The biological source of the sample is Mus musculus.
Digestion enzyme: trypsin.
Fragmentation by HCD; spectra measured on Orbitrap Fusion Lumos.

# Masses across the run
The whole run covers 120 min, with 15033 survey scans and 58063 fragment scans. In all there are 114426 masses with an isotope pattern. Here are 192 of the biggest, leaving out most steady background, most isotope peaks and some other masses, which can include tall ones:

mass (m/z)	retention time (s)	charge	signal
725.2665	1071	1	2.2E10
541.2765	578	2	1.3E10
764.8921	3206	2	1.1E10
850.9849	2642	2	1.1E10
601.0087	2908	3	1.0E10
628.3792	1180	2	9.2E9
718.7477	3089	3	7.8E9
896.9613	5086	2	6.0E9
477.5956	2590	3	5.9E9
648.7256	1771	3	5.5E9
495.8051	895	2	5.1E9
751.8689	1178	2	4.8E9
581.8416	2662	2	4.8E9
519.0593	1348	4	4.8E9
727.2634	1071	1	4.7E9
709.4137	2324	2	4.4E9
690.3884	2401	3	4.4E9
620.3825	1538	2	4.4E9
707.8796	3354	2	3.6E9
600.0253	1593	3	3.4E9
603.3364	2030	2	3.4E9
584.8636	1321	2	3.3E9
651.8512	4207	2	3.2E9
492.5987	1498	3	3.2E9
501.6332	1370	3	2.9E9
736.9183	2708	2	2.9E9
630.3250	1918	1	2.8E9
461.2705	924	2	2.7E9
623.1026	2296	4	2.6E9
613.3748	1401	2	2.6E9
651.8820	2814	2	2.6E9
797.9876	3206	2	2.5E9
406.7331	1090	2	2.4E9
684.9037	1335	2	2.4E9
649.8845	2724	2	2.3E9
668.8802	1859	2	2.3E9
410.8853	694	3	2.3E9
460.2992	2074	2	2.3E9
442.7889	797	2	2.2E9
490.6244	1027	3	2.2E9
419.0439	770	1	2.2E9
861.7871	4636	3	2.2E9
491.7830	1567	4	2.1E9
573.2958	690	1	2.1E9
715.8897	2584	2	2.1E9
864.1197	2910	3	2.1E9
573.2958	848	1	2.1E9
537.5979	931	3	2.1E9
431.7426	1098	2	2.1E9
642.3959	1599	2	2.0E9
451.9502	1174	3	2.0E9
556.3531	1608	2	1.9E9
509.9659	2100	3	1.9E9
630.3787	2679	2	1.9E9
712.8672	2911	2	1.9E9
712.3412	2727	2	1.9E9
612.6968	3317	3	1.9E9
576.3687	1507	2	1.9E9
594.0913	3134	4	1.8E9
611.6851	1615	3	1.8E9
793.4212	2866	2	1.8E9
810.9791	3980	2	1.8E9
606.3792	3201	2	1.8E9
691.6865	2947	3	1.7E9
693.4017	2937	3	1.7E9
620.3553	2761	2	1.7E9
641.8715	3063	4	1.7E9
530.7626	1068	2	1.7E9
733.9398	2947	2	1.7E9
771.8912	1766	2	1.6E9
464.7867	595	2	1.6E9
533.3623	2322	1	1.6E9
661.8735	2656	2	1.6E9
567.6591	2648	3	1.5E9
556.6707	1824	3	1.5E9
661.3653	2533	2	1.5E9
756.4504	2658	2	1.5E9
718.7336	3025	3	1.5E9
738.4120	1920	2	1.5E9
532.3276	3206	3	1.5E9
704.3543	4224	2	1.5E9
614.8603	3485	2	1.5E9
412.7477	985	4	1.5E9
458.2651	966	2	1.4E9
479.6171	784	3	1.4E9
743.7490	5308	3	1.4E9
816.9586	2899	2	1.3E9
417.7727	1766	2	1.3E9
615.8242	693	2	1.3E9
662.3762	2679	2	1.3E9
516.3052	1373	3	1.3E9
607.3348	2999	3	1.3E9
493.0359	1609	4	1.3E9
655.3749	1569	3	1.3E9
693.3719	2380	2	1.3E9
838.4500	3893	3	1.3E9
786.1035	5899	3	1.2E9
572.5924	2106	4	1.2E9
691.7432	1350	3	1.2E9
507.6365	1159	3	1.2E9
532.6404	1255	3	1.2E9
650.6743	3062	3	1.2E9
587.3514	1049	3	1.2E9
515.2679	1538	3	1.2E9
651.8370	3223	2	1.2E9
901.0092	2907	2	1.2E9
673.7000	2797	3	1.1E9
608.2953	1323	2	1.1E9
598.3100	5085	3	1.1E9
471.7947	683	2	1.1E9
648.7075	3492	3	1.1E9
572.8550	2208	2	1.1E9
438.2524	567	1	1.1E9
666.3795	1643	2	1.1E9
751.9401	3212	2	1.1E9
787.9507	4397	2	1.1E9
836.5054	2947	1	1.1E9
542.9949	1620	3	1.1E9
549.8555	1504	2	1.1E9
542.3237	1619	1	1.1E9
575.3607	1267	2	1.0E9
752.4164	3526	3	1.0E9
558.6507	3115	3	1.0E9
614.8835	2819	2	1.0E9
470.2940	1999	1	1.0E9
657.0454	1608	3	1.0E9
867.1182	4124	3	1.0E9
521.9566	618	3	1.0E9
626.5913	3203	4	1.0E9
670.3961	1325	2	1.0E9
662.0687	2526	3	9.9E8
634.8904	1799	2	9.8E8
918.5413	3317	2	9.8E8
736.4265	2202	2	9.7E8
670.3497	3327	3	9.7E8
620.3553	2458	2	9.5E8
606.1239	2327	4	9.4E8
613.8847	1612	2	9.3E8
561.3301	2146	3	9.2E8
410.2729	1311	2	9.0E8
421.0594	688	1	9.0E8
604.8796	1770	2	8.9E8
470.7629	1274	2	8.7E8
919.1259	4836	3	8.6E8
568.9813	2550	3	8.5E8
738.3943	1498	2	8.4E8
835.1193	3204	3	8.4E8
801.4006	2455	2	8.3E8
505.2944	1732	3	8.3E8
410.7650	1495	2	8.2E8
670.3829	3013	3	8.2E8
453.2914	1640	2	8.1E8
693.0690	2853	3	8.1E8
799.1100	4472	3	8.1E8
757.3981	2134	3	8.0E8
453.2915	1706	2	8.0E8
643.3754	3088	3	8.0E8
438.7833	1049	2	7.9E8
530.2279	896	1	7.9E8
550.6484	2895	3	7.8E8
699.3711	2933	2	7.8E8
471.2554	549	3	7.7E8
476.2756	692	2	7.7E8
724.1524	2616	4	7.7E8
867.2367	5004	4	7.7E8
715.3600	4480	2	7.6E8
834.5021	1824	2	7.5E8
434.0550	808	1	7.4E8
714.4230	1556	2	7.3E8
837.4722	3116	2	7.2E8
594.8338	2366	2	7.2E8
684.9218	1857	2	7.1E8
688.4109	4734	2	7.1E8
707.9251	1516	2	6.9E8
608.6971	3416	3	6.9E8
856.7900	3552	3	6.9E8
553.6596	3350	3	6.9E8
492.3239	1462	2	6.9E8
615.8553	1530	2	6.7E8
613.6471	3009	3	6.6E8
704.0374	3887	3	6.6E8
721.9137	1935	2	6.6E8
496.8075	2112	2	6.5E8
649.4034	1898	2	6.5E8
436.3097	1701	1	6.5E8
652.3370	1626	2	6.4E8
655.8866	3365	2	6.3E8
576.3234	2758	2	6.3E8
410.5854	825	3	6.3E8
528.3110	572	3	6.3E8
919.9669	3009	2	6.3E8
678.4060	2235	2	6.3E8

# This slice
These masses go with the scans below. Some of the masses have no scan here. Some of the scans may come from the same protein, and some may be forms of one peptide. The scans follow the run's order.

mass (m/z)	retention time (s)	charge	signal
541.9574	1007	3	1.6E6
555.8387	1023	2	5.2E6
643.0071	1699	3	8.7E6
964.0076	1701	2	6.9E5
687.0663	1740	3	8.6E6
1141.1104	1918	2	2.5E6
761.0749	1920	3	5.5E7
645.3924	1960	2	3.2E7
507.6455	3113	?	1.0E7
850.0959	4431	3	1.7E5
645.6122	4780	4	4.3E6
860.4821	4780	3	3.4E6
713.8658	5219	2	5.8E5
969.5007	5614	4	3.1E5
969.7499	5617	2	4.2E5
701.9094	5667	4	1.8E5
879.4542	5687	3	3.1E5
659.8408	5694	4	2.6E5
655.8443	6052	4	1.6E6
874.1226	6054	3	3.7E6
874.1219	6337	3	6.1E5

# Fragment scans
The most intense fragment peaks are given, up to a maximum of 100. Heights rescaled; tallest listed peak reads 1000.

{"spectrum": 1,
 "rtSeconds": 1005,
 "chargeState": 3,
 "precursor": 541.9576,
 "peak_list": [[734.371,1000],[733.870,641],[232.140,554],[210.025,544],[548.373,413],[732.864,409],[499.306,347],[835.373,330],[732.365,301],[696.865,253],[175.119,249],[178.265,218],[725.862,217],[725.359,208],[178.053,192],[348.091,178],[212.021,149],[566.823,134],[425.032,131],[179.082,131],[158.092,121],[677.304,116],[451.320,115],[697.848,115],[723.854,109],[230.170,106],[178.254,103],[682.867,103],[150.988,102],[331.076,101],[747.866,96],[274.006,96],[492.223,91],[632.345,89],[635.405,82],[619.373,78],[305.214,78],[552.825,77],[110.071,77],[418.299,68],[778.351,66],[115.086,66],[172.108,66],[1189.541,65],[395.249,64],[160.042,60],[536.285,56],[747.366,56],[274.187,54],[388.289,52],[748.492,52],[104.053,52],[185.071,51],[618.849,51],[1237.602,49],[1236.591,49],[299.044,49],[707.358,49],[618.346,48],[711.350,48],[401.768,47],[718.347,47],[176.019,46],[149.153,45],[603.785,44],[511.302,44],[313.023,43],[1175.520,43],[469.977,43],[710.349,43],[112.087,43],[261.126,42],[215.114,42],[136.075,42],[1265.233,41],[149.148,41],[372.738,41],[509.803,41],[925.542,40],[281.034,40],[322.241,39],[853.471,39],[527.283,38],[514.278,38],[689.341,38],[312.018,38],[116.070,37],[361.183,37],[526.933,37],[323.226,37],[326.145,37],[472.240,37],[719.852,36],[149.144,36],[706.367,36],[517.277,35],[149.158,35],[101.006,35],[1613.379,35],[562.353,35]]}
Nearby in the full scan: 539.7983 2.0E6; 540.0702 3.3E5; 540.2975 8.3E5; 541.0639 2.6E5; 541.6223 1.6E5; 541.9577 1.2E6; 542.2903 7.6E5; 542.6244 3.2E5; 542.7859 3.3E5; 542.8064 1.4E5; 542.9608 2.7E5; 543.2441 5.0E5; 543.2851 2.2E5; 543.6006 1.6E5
Ions assigned:
mz,ion
104.053,immonium M
112.087,immonium R-NH3
158.092,y1-NH3
175.119,y1
215.114,y2-NH3
232.140,y2
305.214,tag ion
361.183,y3
395.249,b5^2
418.299,b1
492.223,y4
536.285,p-NH3^3
562.353,b3
566.823,b9^2
603.785,y12^2
619.373,b4
632.345,b10^2
677.304,y6
696.865,b11^2
778.351,y7
835.373,y8
1189.541,y12-NH3
First choice: (+304.21)-LGSGR(+14.02)GTGQMEGR (probable)
Protein: Ras GTPase-activating protein-binding protein 2 (G3bp2, P97379)

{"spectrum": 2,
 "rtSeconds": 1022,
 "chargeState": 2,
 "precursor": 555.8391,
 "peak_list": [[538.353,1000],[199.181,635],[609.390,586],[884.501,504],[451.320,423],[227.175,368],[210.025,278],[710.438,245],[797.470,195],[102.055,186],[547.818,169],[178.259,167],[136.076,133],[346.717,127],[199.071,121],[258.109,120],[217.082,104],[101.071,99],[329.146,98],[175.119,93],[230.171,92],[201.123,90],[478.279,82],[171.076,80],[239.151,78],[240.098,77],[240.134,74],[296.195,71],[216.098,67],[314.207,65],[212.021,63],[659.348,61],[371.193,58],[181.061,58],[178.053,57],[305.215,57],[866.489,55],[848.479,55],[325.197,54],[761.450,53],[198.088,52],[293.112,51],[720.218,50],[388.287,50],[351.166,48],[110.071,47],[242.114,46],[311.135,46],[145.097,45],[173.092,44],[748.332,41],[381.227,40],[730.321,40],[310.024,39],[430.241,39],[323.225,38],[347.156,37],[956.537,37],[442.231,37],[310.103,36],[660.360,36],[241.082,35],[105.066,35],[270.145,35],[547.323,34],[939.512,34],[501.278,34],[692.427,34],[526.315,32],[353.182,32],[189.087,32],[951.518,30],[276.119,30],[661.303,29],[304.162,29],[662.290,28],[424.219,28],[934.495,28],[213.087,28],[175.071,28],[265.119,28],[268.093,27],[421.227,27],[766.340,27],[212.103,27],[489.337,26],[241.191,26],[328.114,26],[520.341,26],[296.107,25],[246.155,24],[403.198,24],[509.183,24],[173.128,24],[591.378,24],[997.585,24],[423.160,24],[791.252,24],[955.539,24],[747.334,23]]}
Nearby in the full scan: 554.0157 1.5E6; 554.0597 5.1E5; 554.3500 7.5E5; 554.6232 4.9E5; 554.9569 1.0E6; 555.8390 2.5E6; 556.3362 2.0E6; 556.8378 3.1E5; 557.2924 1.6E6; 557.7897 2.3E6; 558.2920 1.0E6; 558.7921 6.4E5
Ions assigned:
mz,ion
145.097,int TA-CO
171.076,int ST-H2O
173.092,int TA
173.128,int LS-CO
175.071,int SS
189.087,int ST
199.181,a2
201.123,int LS
227.175,b2
258.109,int SST-H2O
276.119,int SST
296.195,b3-H2O
305.215,tag ion
314.207,b3
346.717,y4-H2O^2
347.156,int SSTA
451.320,y1
520.341,y2-H2O
538.353,y2
547.323,p-NH3^2
591.378,y3-H2O
609.390,y3
660.360,b7
692.427,y4-H2O
710.438,y4
797.470,y5
866.489,y6-H2O
884.501,y6
997.585,y7
First choice: ILSSTASK(+304.21) (confident)
Protein: Alpha-internexin (Ina, P46660)

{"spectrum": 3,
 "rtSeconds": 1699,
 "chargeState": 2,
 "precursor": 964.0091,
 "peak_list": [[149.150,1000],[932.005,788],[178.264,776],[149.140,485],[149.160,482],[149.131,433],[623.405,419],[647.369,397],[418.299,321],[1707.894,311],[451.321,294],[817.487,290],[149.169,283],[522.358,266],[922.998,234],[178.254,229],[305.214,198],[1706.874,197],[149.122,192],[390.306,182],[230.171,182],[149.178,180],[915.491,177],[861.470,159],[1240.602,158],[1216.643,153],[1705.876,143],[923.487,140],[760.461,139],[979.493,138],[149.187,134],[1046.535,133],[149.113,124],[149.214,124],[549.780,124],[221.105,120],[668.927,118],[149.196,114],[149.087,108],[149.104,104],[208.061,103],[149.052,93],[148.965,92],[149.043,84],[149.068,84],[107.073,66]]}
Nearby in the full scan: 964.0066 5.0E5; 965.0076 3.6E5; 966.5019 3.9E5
Ions assigned:
mz,ion
305.214,tag ion
390.306,a1
418.299,b1
451.321,y1
522.358,y2
623.405,y3
647.369,b3
760.461,y4
817.487,y5
915.491,b6-CH4SO
932.005,p-CH4SO^2
979.493,b6
1216.643,y9-CH4SO
1240.602,b9-CH4SO
First choice: (+304.21)-INDAM(+15.99)NMGHTAK(+304.21) (probable); alternatively (+304.21)-INDAMNM(+15.99)GHTAK(+304.21) (unlikely)
The fragments leave the site open.
Protein: Ubiquinone biosynthesis protein COQ9, mitochondrial (Coq9, Q8K1Z0)

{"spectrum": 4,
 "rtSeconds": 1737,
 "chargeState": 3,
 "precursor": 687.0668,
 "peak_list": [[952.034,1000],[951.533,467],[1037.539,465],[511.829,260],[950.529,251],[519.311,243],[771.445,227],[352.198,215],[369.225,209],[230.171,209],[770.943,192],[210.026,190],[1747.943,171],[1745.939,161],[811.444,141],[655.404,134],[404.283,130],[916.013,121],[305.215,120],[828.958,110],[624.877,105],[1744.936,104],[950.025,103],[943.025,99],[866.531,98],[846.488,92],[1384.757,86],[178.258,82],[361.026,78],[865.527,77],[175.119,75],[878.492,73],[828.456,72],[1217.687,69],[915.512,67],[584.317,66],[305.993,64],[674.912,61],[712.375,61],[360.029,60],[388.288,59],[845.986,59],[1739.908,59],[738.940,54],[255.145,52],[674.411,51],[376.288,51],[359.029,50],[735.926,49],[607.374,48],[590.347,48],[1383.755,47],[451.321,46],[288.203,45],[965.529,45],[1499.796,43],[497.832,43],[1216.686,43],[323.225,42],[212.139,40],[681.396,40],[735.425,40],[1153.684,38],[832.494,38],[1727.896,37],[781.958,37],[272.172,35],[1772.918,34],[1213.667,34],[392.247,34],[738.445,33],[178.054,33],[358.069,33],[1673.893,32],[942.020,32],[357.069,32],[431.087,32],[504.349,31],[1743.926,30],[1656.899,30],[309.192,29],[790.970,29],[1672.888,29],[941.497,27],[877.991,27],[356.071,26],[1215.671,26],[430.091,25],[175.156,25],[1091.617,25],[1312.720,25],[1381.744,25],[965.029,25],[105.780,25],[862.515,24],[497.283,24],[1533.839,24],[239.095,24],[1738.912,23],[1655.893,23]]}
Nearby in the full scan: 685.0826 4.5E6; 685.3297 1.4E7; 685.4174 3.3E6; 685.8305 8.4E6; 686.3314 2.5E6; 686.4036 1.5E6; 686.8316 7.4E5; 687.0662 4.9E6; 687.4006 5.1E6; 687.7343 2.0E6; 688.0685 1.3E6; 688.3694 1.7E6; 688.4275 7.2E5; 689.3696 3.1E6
Ions assigned:
mz,ion
175.119,y1
255.145,y2-NH3
272.172,y2
305.215,tag ion
352.198,y3-NH3
369.225,y3
376.288,a1
404.283,b1
497.283,y4
511.829,b4^2
519.311,b2
584.317,y5
590.347,b3
624.877,b6^2
674.411,b7^2
674.912,b7^2 isotope
681.396,p-NH3^3
712.375,y6
735.425,y10^2
735.926,y10^2 isotope
738.445,b8^2
738.940,b8^2 isotope
770.943,y11^2
771.445,y11^2 isotope
781.958,b9^2
811.444,y7
828.456,y12^2
828.958,y12^2 isotope
845.986,b10^2
846.488,b10^2 isotope
1037.539,y9
1655.893,y12
1656.899,y12 isotope
First choice: (+304.21)-VDAK(+304.21)PEVQSQPPR (confident)
Protein: Ras GTPase-activating protein-binding protein 2 (G3bp2, P97379)

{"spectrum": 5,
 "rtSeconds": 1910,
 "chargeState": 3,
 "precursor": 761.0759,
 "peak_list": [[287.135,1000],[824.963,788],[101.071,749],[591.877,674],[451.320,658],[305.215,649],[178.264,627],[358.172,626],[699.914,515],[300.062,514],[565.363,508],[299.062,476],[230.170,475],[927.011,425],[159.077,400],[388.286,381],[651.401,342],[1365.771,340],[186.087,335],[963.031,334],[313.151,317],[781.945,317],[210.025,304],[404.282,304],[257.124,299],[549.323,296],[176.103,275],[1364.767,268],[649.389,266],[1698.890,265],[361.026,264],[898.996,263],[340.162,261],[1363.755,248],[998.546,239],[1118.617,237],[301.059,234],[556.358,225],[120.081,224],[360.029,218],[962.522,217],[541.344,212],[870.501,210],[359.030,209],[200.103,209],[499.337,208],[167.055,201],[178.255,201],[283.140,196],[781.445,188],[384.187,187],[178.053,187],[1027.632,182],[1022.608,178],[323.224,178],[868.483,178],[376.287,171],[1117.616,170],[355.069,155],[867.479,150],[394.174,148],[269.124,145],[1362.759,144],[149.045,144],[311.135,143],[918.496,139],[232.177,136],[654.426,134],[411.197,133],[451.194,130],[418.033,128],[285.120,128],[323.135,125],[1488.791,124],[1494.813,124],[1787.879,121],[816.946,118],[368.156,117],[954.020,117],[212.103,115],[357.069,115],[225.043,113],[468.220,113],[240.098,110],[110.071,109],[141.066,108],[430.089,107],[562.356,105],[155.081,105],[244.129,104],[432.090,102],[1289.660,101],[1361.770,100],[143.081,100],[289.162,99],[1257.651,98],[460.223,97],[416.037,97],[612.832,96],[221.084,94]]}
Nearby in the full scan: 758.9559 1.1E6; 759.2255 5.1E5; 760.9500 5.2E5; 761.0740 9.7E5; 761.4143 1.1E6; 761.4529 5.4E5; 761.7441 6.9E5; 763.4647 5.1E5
Ions assigned:
mz,ion
101.071,immonium Q
120.081,immonium F
141.066,b2-H2O
159.077,b2
200.103,int AAG
257.124,int GQA
269.124,b3-H2O
287.135,b3
305.215,tag ion
340.162,b4-H2O
358.172,b4
411.197,b5-H2O
451.320,y1
468.220,b6-H2O
499.337,y3^2
556.358,y4^2
565.363,y2
591.877,y5^2
649.389,y6^2
699.914,y7^2
781.445,y8^2
781.945,y8^2 isotope
824.963,y9^2
918.496,y11-NH3^2
927.011,y11^2
954.020,y12-NH3^2
962.522,y12^2
963.031,y12^2 isotope
First choice: TGQAAGFSYTDANK(+304.21)NK(+304.21) (confident)
Protein: Cytochrome c, somatic (Cycs, P62897)

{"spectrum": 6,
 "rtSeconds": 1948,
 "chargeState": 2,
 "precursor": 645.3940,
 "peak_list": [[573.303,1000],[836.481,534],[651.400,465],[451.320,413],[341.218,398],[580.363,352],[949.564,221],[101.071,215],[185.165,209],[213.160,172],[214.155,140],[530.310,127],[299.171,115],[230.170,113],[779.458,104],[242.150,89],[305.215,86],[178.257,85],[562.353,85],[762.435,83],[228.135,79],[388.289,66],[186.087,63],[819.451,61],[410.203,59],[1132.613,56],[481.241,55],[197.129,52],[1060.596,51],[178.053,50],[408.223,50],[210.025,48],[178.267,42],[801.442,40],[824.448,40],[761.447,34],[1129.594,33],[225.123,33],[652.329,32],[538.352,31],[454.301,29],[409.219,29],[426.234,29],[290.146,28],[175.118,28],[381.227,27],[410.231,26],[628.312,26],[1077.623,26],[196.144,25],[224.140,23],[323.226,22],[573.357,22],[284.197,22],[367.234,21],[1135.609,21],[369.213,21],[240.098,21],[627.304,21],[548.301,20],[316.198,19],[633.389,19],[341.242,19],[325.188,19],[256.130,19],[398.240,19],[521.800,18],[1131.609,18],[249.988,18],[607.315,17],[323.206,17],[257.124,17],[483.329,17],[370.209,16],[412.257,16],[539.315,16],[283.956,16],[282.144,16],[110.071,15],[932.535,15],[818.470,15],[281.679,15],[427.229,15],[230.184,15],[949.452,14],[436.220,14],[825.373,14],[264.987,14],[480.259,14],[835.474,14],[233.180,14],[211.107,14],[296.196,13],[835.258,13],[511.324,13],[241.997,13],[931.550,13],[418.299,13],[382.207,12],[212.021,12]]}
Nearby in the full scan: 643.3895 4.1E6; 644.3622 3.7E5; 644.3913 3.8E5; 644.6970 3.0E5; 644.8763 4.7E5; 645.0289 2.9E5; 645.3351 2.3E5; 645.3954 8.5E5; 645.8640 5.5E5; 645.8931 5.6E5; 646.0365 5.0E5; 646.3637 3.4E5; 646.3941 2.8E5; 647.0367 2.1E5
Ions assigned:
mz,ion
101.071,immonium Q
185.165,a2
186.087,int GQ
213.160,b2
214.155,int QL-CO
228.135,int VQ
242.150,int QL
257.124,int GQA
299.171,int QLG
305.215,tag ion
323.206,b3-H2O
341.218,b3
370.209,int LGQA
381.227,y4-H2O^2
398.240,int VQLG
410.231,y5-NH3^2
427.229,int QLGQ
451.320,y1
454.301,b4
483.329,a5
511.324,b5
530.310,y7-H2O^2
539.315,y7^2
562.353,y2-H2O
580.363,y2
633.389,y3-H2O
651.400,y3
761.447,y4-H2O
762.435,y4-NH3
779.458,y4
818.470,y5-H2O
819.451,y5-NH3
836.481,y5
931.550,y6-H2O
932.535,y6-NH3
949.564,y6
1060.596,y7-NH3
1077.623,y7
First choice: LVQLGQAEK(+304.21) (confident)
Protein: Ubiquinone biosynthesis protein COQ9, mitochondrial (Coq9, Q8K1Z0)

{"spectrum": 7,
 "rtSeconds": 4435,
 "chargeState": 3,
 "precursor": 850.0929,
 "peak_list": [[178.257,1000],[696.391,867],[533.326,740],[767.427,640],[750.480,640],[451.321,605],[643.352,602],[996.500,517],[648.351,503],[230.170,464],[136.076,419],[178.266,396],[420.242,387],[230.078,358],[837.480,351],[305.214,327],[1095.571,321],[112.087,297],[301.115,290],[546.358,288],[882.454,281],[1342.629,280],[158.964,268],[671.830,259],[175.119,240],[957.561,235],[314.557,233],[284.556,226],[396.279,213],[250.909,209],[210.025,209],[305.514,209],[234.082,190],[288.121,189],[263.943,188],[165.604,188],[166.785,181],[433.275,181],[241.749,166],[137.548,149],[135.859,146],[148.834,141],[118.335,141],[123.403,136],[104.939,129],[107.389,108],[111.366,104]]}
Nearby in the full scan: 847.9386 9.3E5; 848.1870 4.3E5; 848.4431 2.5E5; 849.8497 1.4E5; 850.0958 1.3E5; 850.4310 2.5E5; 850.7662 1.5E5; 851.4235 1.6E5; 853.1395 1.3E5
Ions assigned: no ion series assigned
First choice: none found

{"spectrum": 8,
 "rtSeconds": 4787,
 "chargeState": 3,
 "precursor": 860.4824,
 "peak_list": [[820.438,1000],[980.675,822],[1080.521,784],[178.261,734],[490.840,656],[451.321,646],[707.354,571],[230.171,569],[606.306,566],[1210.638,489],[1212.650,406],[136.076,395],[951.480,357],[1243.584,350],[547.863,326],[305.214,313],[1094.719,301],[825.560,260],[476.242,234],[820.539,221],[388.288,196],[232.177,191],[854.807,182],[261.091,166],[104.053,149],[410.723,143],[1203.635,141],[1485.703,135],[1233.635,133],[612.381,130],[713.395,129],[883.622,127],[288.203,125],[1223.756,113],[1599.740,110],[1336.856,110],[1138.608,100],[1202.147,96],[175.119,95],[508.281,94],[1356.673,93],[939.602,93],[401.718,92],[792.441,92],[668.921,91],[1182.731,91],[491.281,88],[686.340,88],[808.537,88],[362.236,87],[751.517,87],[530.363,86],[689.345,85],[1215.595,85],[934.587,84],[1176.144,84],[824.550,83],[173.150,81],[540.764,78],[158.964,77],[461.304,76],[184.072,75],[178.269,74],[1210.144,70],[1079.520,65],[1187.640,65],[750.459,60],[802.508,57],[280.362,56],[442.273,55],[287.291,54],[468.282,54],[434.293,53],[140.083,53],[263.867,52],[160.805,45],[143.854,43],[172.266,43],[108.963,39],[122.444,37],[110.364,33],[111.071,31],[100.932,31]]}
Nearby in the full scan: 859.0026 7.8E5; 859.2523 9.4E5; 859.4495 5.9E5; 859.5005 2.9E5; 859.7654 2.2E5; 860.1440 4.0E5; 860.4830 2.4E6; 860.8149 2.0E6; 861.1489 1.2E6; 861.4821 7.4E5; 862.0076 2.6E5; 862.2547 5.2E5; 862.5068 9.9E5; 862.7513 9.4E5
Ions assigned:
mz,ion
104.053,immonium M
136.076,immonium Y
261.091,int ME
305.214,tag ion
362.236,b1
434.293,y1-NH3
451.321,y1
490.840,y3^2
491.281,b2
530.363,int PK(+304.21)
547.863,y4^2
606.306,b3
612.381,y5^2
668.921,y6^2
689.345,b4-H2O
707.354,b4
750.459,y7^2
792.441,a5
820.438,b5
854.807,p-NH3^3
883.622,y2
951.480,b6
980.675,y3
1080.521,b7
1094.719,y4
1215.595,a8
1223.756,y5
1243.584,b8
1336.856,y6
1356.673,b9
1485.703,b10
1599.740,b11
First choice: (+304.21)-GEDTLMEYLENPK(+304.21)K(+304.21) (confident)
Protein: Cytochrome c, somatic (Cycs, P62897)

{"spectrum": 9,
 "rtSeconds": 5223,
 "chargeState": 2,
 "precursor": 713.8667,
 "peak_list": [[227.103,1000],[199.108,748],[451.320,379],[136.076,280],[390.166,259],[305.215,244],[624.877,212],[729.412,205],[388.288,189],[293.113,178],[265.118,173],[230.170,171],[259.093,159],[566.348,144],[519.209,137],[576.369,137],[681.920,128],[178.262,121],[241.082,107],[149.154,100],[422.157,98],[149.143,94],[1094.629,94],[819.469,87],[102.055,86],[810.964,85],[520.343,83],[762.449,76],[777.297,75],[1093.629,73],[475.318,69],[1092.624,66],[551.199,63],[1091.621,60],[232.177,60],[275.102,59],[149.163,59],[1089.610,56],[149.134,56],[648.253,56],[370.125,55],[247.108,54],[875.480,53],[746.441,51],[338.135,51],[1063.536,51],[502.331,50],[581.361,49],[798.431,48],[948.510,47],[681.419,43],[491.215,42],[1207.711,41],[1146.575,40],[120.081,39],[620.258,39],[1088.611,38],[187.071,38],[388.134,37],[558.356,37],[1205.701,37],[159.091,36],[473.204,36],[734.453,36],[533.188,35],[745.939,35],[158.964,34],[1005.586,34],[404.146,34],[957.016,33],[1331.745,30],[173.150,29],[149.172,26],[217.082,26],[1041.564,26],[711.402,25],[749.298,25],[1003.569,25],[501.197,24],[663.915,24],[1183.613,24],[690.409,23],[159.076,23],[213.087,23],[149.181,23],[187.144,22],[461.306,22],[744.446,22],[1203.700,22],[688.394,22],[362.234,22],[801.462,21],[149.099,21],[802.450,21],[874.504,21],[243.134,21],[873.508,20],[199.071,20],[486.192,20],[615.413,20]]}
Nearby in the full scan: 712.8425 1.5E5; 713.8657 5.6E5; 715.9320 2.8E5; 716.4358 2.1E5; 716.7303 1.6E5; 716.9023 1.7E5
Ions assigned:
mz,ion
102.055,immonium E
159.091,immonium W
305.215,tag ion
362.234,b1
475.318,b2
558.356,b3-H2O
576.369,b3
734.453,a4
762.449,b4
801.462,b5-H2O
819.469,b5
948.510,b6
1063.536,b7
1146.575,b8-H2O
First choice: (+304.21)-GITWGEDTLM (probable)
Protein: Cytochrome c, somatic (Cycs, P62897)

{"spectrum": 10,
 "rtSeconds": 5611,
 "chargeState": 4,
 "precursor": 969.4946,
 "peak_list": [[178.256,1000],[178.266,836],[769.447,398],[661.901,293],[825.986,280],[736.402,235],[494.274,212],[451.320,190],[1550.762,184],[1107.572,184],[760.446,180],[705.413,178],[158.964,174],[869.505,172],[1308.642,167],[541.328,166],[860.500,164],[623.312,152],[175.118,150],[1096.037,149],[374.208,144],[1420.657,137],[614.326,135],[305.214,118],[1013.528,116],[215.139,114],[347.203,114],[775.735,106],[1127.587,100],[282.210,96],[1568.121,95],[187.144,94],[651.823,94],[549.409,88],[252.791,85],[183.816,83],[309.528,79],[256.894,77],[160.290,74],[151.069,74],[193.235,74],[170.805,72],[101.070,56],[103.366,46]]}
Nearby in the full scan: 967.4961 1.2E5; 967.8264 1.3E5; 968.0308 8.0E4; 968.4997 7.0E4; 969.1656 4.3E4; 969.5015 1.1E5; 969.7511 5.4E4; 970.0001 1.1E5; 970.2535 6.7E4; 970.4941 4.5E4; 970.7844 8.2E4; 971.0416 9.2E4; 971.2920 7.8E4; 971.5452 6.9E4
Ions assigned:
mz,ion
101.070,immonium Q
175.118,y1
305.214,tag ion
347.203,y3
494.274,y4
541.328,b4^2
623.312,y5
661.901,b6^2
705.413,b7^2
736.402,y6
760.446,b8-H2O^2
769.447,b8^2
825.986,b9^2
860.500,b10-H2O^2
869.505,b10^2
1013.528,b12^2
1107.572,y9
1127.587,b14^2
1308.642,y11
1420.657,y12-NH3
1550.762,y13
First choice: (+304.21)-K(+304.21)SQELQSQLSQC(+57.02)NNALENSEELLEFATR (probable)
Protein: FSD1-like protein (Fsd1l, Q8BYN5)

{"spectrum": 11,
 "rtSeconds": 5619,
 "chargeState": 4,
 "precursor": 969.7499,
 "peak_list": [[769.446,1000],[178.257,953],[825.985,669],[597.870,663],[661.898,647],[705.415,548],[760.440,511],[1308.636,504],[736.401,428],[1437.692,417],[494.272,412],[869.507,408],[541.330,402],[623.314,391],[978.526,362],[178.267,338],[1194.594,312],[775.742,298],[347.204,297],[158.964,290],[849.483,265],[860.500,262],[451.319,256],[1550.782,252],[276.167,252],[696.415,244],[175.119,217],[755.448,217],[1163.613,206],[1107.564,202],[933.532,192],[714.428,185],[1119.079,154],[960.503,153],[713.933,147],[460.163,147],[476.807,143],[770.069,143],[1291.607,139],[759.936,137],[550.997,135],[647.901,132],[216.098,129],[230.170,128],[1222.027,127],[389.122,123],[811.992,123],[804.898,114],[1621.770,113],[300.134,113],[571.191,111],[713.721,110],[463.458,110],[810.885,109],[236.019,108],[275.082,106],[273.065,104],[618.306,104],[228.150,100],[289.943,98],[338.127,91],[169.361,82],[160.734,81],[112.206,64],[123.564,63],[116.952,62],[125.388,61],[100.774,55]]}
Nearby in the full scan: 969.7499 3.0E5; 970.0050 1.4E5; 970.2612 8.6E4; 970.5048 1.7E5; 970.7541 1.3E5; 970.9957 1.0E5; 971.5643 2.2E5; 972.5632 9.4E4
Ions assigned:
mz,ion
175.119,y1
216.098,int SQ
275.082,int C(+57.02)N
276.167,y2
347.204,y3
389.122,int C(+57.02)NN
460.163,int C(+57.02)NNA
476.807,b3^2
494.272,y4
541.330,b4^2
597.870,b5^2
623.314,y5
661.898,b6^2
696.415,b7-H2O^2
705.415,b7^2
736.401,y6
760.440,b8-H2O^2
769.446,b8^2
825.985,b9^2
849.483,y7
860.500,b10-H2O^2
869.507,b10^2
933.532,b11^2
978.526,y8
1107.564,y9
1119.079,b14-NH3^2
1194.594,y10
1291.607,y11-NH3
1308.636,y11
1437.692,y12
1550.782,y13
First choice: (+304.21)-K(+304.21)SQELQSQLSQC(+57.02)NNALENSEELLEFATR picked at isotope +1 (likely); alternatively (+304.21)-K(+304.21)SQELQSQLSQC(+57.02)N(+0.98)NALENSEELLEFATR (unlikely); alternatively (+304.21)-K(+304.21)SQELQSQLSQC(+57.02)NN(+0.98)ALENSEELLEFATR (unlikely)
Deamidation and a 13C precursor both add about 1 Da.
Protein: FSD1-like protein (Fsd1l, Q8BYN5)

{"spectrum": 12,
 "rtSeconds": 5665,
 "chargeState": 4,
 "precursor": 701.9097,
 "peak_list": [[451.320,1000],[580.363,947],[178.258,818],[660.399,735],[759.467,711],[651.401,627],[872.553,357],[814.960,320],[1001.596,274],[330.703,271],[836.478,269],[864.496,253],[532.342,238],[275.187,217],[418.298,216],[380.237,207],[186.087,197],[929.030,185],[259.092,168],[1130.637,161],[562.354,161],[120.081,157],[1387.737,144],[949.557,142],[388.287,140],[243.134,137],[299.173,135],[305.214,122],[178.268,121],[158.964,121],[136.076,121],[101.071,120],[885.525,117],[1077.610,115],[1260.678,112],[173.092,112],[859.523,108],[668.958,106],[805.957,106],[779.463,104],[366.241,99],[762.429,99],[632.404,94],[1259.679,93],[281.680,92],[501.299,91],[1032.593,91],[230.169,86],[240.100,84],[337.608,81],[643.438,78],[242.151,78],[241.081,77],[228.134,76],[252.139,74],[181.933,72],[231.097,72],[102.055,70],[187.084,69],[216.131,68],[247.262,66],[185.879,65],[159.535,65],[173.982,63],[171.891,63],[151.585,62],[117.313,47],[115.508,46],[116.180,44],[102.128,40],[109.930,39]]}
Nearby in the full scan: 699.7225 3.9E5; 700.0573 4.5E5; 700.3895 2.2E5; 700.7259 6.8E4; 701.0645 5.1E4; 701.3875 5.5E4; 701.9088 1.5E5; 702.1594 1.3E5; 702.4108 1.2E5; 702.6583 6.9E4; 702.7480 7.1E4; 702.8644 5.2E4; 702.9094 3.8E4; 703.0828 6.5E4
Against scan 6, this peptide measures about 1514.84 Da heavier. Recurring here: that scan's y1, y2, y3, y4, y5, y6 and y7.
Ions assigned:
mz,ion
101.071,immonium Q
102.055,immonium E
228.134,b2
281.680,y2-H2O^2
299.173,int QLG
305.214,tag ion
451.320,y1
562.354,y2-H2O
580.363,y2
651.401,y3
660.399,y12^3
762.429,y4-NH3
779.463,y4
805.957,b11-H2O^2
814.960,b11^2
836.478,y5
864.496,b12^2
949.557,y6
1077.610,y7
First choice: LNQVLEEEQK(+304.21)LVQLGQAEK(+304.21) (confident)
Protein: Ubiquinone biosynthesis protein COQ9, mitochondrial (Coq9, Q8K1Z0)

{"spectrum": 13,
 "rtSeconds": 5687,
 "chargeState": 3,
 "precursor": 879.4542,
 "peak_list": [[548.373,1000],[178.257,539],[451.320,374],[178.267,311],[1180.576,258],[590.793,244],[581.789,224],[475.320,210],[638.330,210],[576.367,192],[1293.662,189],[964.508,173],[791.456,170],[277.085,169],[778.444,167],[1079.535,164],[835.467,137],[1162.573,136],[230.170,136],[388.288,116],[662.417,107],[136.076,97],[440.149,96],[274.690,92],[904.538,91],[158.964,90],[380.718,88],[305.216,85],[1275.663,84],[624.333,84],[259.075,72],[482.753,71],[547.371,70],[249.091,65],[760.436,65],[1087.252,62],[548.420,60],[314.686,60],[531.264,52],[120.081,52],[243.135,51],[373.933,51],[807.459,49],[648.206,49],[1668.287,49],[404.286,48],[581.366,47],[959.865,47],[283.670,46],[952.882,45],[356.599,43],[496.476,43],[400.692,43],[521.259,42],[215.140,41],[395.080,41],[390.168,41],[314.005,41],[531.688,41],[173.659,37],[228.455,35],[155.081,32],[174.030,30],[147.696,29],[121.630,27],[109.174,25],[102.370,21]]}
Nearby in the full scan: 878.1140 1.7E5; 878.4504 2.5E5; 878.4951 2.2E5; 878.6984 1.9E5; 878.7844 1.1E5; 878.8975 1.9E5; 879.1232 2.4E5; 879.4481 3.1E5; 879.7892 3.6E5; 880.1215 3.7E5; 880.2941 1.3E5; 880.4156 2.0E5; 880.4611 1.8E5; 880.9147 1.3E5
Ions assigned:
mz,ion
136.076,immonium Y
215.140,int IT
243.135,int LE
249.091,int M(+15.99)E-CO
259.075,int M(+15.99)E-H2O
274.690,y2^2
277.085,int M(+15.99)E
305.216,tag ion
390.168,int LM(+15.99)E
440.149,int M(+15.99)EY
451.320,y1
475.320,b2
548.373,y2
576.367,b3
662.417,y3
760.436,b4-H2O
778.444,b4
791.456,y4
835.467,b5
904.538,y5
964.508,b6
1079.535,b7
1162.573,b8-H2O
1180.576,b8
1275.663,b9-H2O
1293.662,b9
First choice: (+304.21)-GITW(+15.99)GEDTLM(+15.99)EYLENPK(+304.21) (probable)
Protein: Cytochrome c, somatic (Cycs, P62897)

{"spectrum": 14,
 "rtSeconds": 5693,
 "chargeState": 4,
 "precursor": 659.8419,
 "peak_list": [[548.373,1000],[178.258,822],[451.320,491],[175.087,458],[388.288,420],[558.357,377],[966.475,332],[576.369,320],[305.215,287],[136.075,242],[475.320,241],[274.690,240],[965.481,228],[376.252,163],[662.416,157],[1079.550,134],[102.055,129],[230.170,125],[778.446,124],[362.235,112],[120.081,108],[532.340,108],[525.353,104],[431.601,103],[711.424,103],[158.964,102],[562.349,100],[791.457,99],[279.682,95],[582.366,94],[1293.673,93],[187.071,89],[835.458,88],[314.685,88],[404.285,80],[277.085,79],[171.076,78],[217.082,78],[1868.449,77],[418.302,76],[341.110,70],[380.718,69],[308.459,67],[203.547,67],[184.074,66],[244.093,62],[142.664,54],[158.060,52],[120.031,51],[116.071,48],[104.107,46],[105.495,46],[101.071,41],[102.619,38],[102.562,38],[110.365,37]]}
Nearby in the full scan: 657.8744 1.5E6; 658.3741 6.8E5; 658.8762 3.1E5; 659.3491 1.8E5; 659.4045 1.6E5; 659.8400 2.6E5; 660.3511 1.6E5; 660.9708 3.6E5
The same neutral mass as scan 13, at another charge and at about the same time. Shared peaks include that scan's b4, b5, b9, y1, y2, y2^2, y3 and y4.
Ions assigned:
mz,ion
102.055,immonium E
136.075,immonium Y
187.071,int GE
217.082,int DT
244.093,int EN
274.690,y2^2
277.085,int M(+15.99)E
305.215,tag ion
362.235,b1
451.320,y1
475.320,b2
548.373,y2
558.357,b3-H2O
576.369,b3
662.416,y3
778.446,b4
791.457,y4
835.458,b5
1293.673,b9
First choice: (+304.21)-GITW(+15.99)GEDTLM(+15.99)EYLENPK(+304.21) (probable)
Protein: Cytochrome c, somatic (Cycs, P62897)

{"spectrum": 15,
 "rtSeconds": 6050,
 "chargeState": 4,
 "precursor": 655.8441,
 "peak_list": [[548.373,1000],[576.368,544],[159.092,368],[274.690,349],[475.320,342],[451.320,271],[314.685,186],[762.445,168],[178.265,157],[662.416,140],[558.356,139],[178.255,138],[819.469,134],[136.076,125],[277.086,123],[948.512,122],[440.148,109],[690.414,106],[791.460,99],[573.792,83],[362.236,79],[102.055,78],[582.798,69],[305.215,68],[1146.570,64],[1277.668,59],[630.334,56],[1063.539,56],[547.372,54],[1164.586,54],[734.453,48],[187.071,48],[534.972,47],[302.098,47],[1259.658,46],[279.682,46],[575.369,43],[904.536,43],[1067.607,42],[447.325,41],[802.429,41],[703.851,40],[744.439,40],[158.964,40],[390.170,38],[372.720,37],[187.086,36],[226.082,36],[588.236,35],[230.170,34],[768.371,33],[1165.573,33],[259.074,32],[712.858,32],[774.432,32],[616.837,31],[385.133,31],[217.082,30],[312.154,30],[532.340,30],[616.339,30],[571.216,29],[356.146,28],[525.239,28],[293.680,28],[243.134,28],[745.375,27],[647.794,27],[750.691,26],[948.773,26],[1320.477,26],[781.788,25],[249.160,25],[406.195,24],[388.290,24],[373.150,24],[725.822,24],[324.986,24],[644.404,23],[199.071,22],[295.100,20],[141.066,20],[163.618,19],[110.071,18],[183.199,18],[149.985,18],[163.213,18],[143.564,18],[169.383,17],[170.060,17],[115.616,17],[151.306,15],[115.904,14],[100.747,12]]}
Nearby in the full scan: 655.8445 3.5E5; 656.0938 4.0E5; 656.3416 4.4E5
Against scan 14, this peptide measures about 15.99 Da lighter. The peaks in common include scan 14's b1, b2, b3, y1, y2, y2^2, y3 and y4. Shifted by that mass: scan 14's b4 to 762.445, b5 to 819.469, b9 to 1277.668.
Ions assigned:
mz,ion
102.055,immonium E
136.076,immonium Y
159.092,immonium W
187.071,int GE
199.071,int DT-H2O
217.082,int DT
243.134,int LE
259.074,int M(+15.99)E-H2O
274.690,y2^2
277.086,int M(+15.99)E
302.098,int GED
305.215,tag ion
362.236,b1
373.150,int WGE
390.170,int LM(+15.99)E
406.195,int EYL
440.148,int M(+15.99)EY
447.325,a2
451.320,y1
475.320,b2
548.373,y2
558.356,b3-H2O
576.368,b3
644.404,y3-H2O
662.416,y3
734.453,a4
744.439,b4-H2O
762.445,b4
774.432,y4-NH3
791.460,y4
819.469,b5
904.536,y5
948.512,b6
1063.539,b7
1067.607,y6
1146.570,b8-H2O
1164.586,b8
1259.658,b9-H2O
1277.668,b9
First choice: (+304.21)-GITWGEDTLM(+15.99)EYLENPK(+304.21) (confident)
Protein: Cytochrome c, somatic (Cycs, P62897)

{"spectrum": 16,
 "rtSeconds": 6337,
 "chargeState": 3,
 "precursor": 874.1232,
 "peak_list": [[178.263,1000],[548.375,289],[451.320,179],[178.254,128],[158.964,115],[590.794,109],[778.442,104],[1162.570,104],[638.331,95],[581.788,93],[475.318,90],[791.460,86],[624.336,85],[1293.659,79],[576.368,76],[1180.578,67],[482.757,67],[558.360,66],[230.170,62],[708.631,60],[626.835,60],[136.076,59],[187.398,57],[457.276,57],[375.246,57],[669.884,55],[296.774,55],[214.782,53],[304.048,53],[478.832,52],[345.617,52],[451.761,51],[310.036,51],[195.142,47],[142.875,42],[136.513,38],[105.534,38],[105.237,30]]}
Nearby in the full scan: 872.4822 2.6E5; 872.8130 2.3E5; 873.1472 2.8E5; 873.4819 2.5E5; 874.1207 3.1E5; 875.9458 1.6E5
The same neutral mass as scan 15, in a different charge state, but 5 min later. A modification may sit on another residue here, which would move the fragments between the two sites. Shared peaks include that scan's b2, b3, y1, y2 and y4.
Ions assigned:
mz,ion
136.076,immonium Y
451.320,y1
475.318,b2
548.375,y2
558.360,b3-H2O
576.368,b3
778.442,b4
791.460,y4
1162.570,b8-H2O
1180.578,b8
1293.659,b9
First choice: (+304.21)-GITW(+15.99)GEDTLMEYLENPK(+304.21) (probable)
Protein: Cytochrome c, somatic (Cycs, P62897)

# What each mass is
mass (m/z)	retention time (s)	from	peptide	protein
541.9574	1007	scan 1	(+304.21)-LGSGR(+14.02)GTGQMEGR	G3bp2
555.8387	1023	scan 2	ILSSTASK(+304.21)	Ina
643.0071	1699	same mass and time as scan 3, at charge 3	(+304.21)-INDAM(+15.99)NMGHTAK(+304.21) (site uncertain)	Coq9
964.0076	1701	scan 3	(+304.21)-INDAM(+15.99)NMGHTAK(+304.21) (site uncertain)	Coq9
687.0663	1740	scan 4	(+304.21)-VDAK(+304.21)PEVQSQPPR	G3bp2
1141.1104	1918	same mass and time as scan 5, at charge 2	TGQAAGFSYTDANK(+304.21)NK(+304.21)	Cycs
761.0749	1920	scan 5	TGQAAGFSYTDANK(+304.21)NK(+304.21)	Cycs
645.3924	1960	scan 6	LVQLGQAEK(+304.21)	Coq9
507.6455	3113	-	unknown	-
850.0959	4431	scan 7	unknown	-
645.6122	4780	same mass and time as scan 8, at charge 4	(+304.21)-GEDTLMEYLENPK(+304.21)K(+304.21)	Cycs
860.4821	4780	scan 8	(+304.21)-GEDTLMEYLENPK(+304.21)K(+304.21)	Cycs
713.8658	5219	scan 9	(+304.21)-GITWGEDTLM	Cycs
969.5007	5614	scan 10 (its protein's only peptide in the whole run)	(+304.21)-K(+304.21)SQELQSQLSQC(+57.02)NNALENSEELLEFATR	Fsd1l (rests on one peptide)
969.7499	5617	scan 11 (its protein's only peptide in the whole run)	(+304.21)-K(+304.21)SQELQSQLSQC(+57.02)NNALENSEELLEFATR picked at isotope +1 (uncertain)	Fsd1l (rests on one peptide)
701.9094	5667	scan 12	LNQVLEEEQK(+304.21)LVQLGQAEK(+304.21)	Coq9
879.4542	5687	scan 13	(+304.21)-GITW(+15.99)GEDTLM(+15.99)EYLENPK(+304.21)	Cycs
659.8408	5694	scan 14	(+304.21)-GITW(+15.99)GEDTLM(+15.99)EYLENPK(+304.21)	Cycs
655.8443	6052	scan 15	(+304.21)-GITWGEDTLM(+15.99)EYLENPK(+304.21)	Cycs
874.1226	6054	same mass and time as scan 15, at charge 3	(+304.21)-GITWGEDTLM(+15.99)EYLENPK(+304.21)	Cycs
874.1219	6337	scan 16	(+304.21)-GITW(+15.99)GEDTLMEYLENPK(+304.21)	Cycs

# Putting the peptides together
- Scans 1 and 4: 2 peptides of Ras GTPase-activating protein-binding protein 2 (G3bp2, P97379). These scans cover residues 278-290 and 464-476 of its 482 residues.
- Scans 3, 6 and 12: 3 peptides of Ubiquinone biosynthesis protein COQ9, mitochondrial (Coq9, Q8K1Z0). These scans cover residues 152-170 and 272-283 of its 313 residues.
- Scans 5, 8, 9, 13, 14, 15 and 16: 4 peptides of Cytochrome c, somatic (Cycs, P62897). These scans cover residues 41-74 of its 105 residues.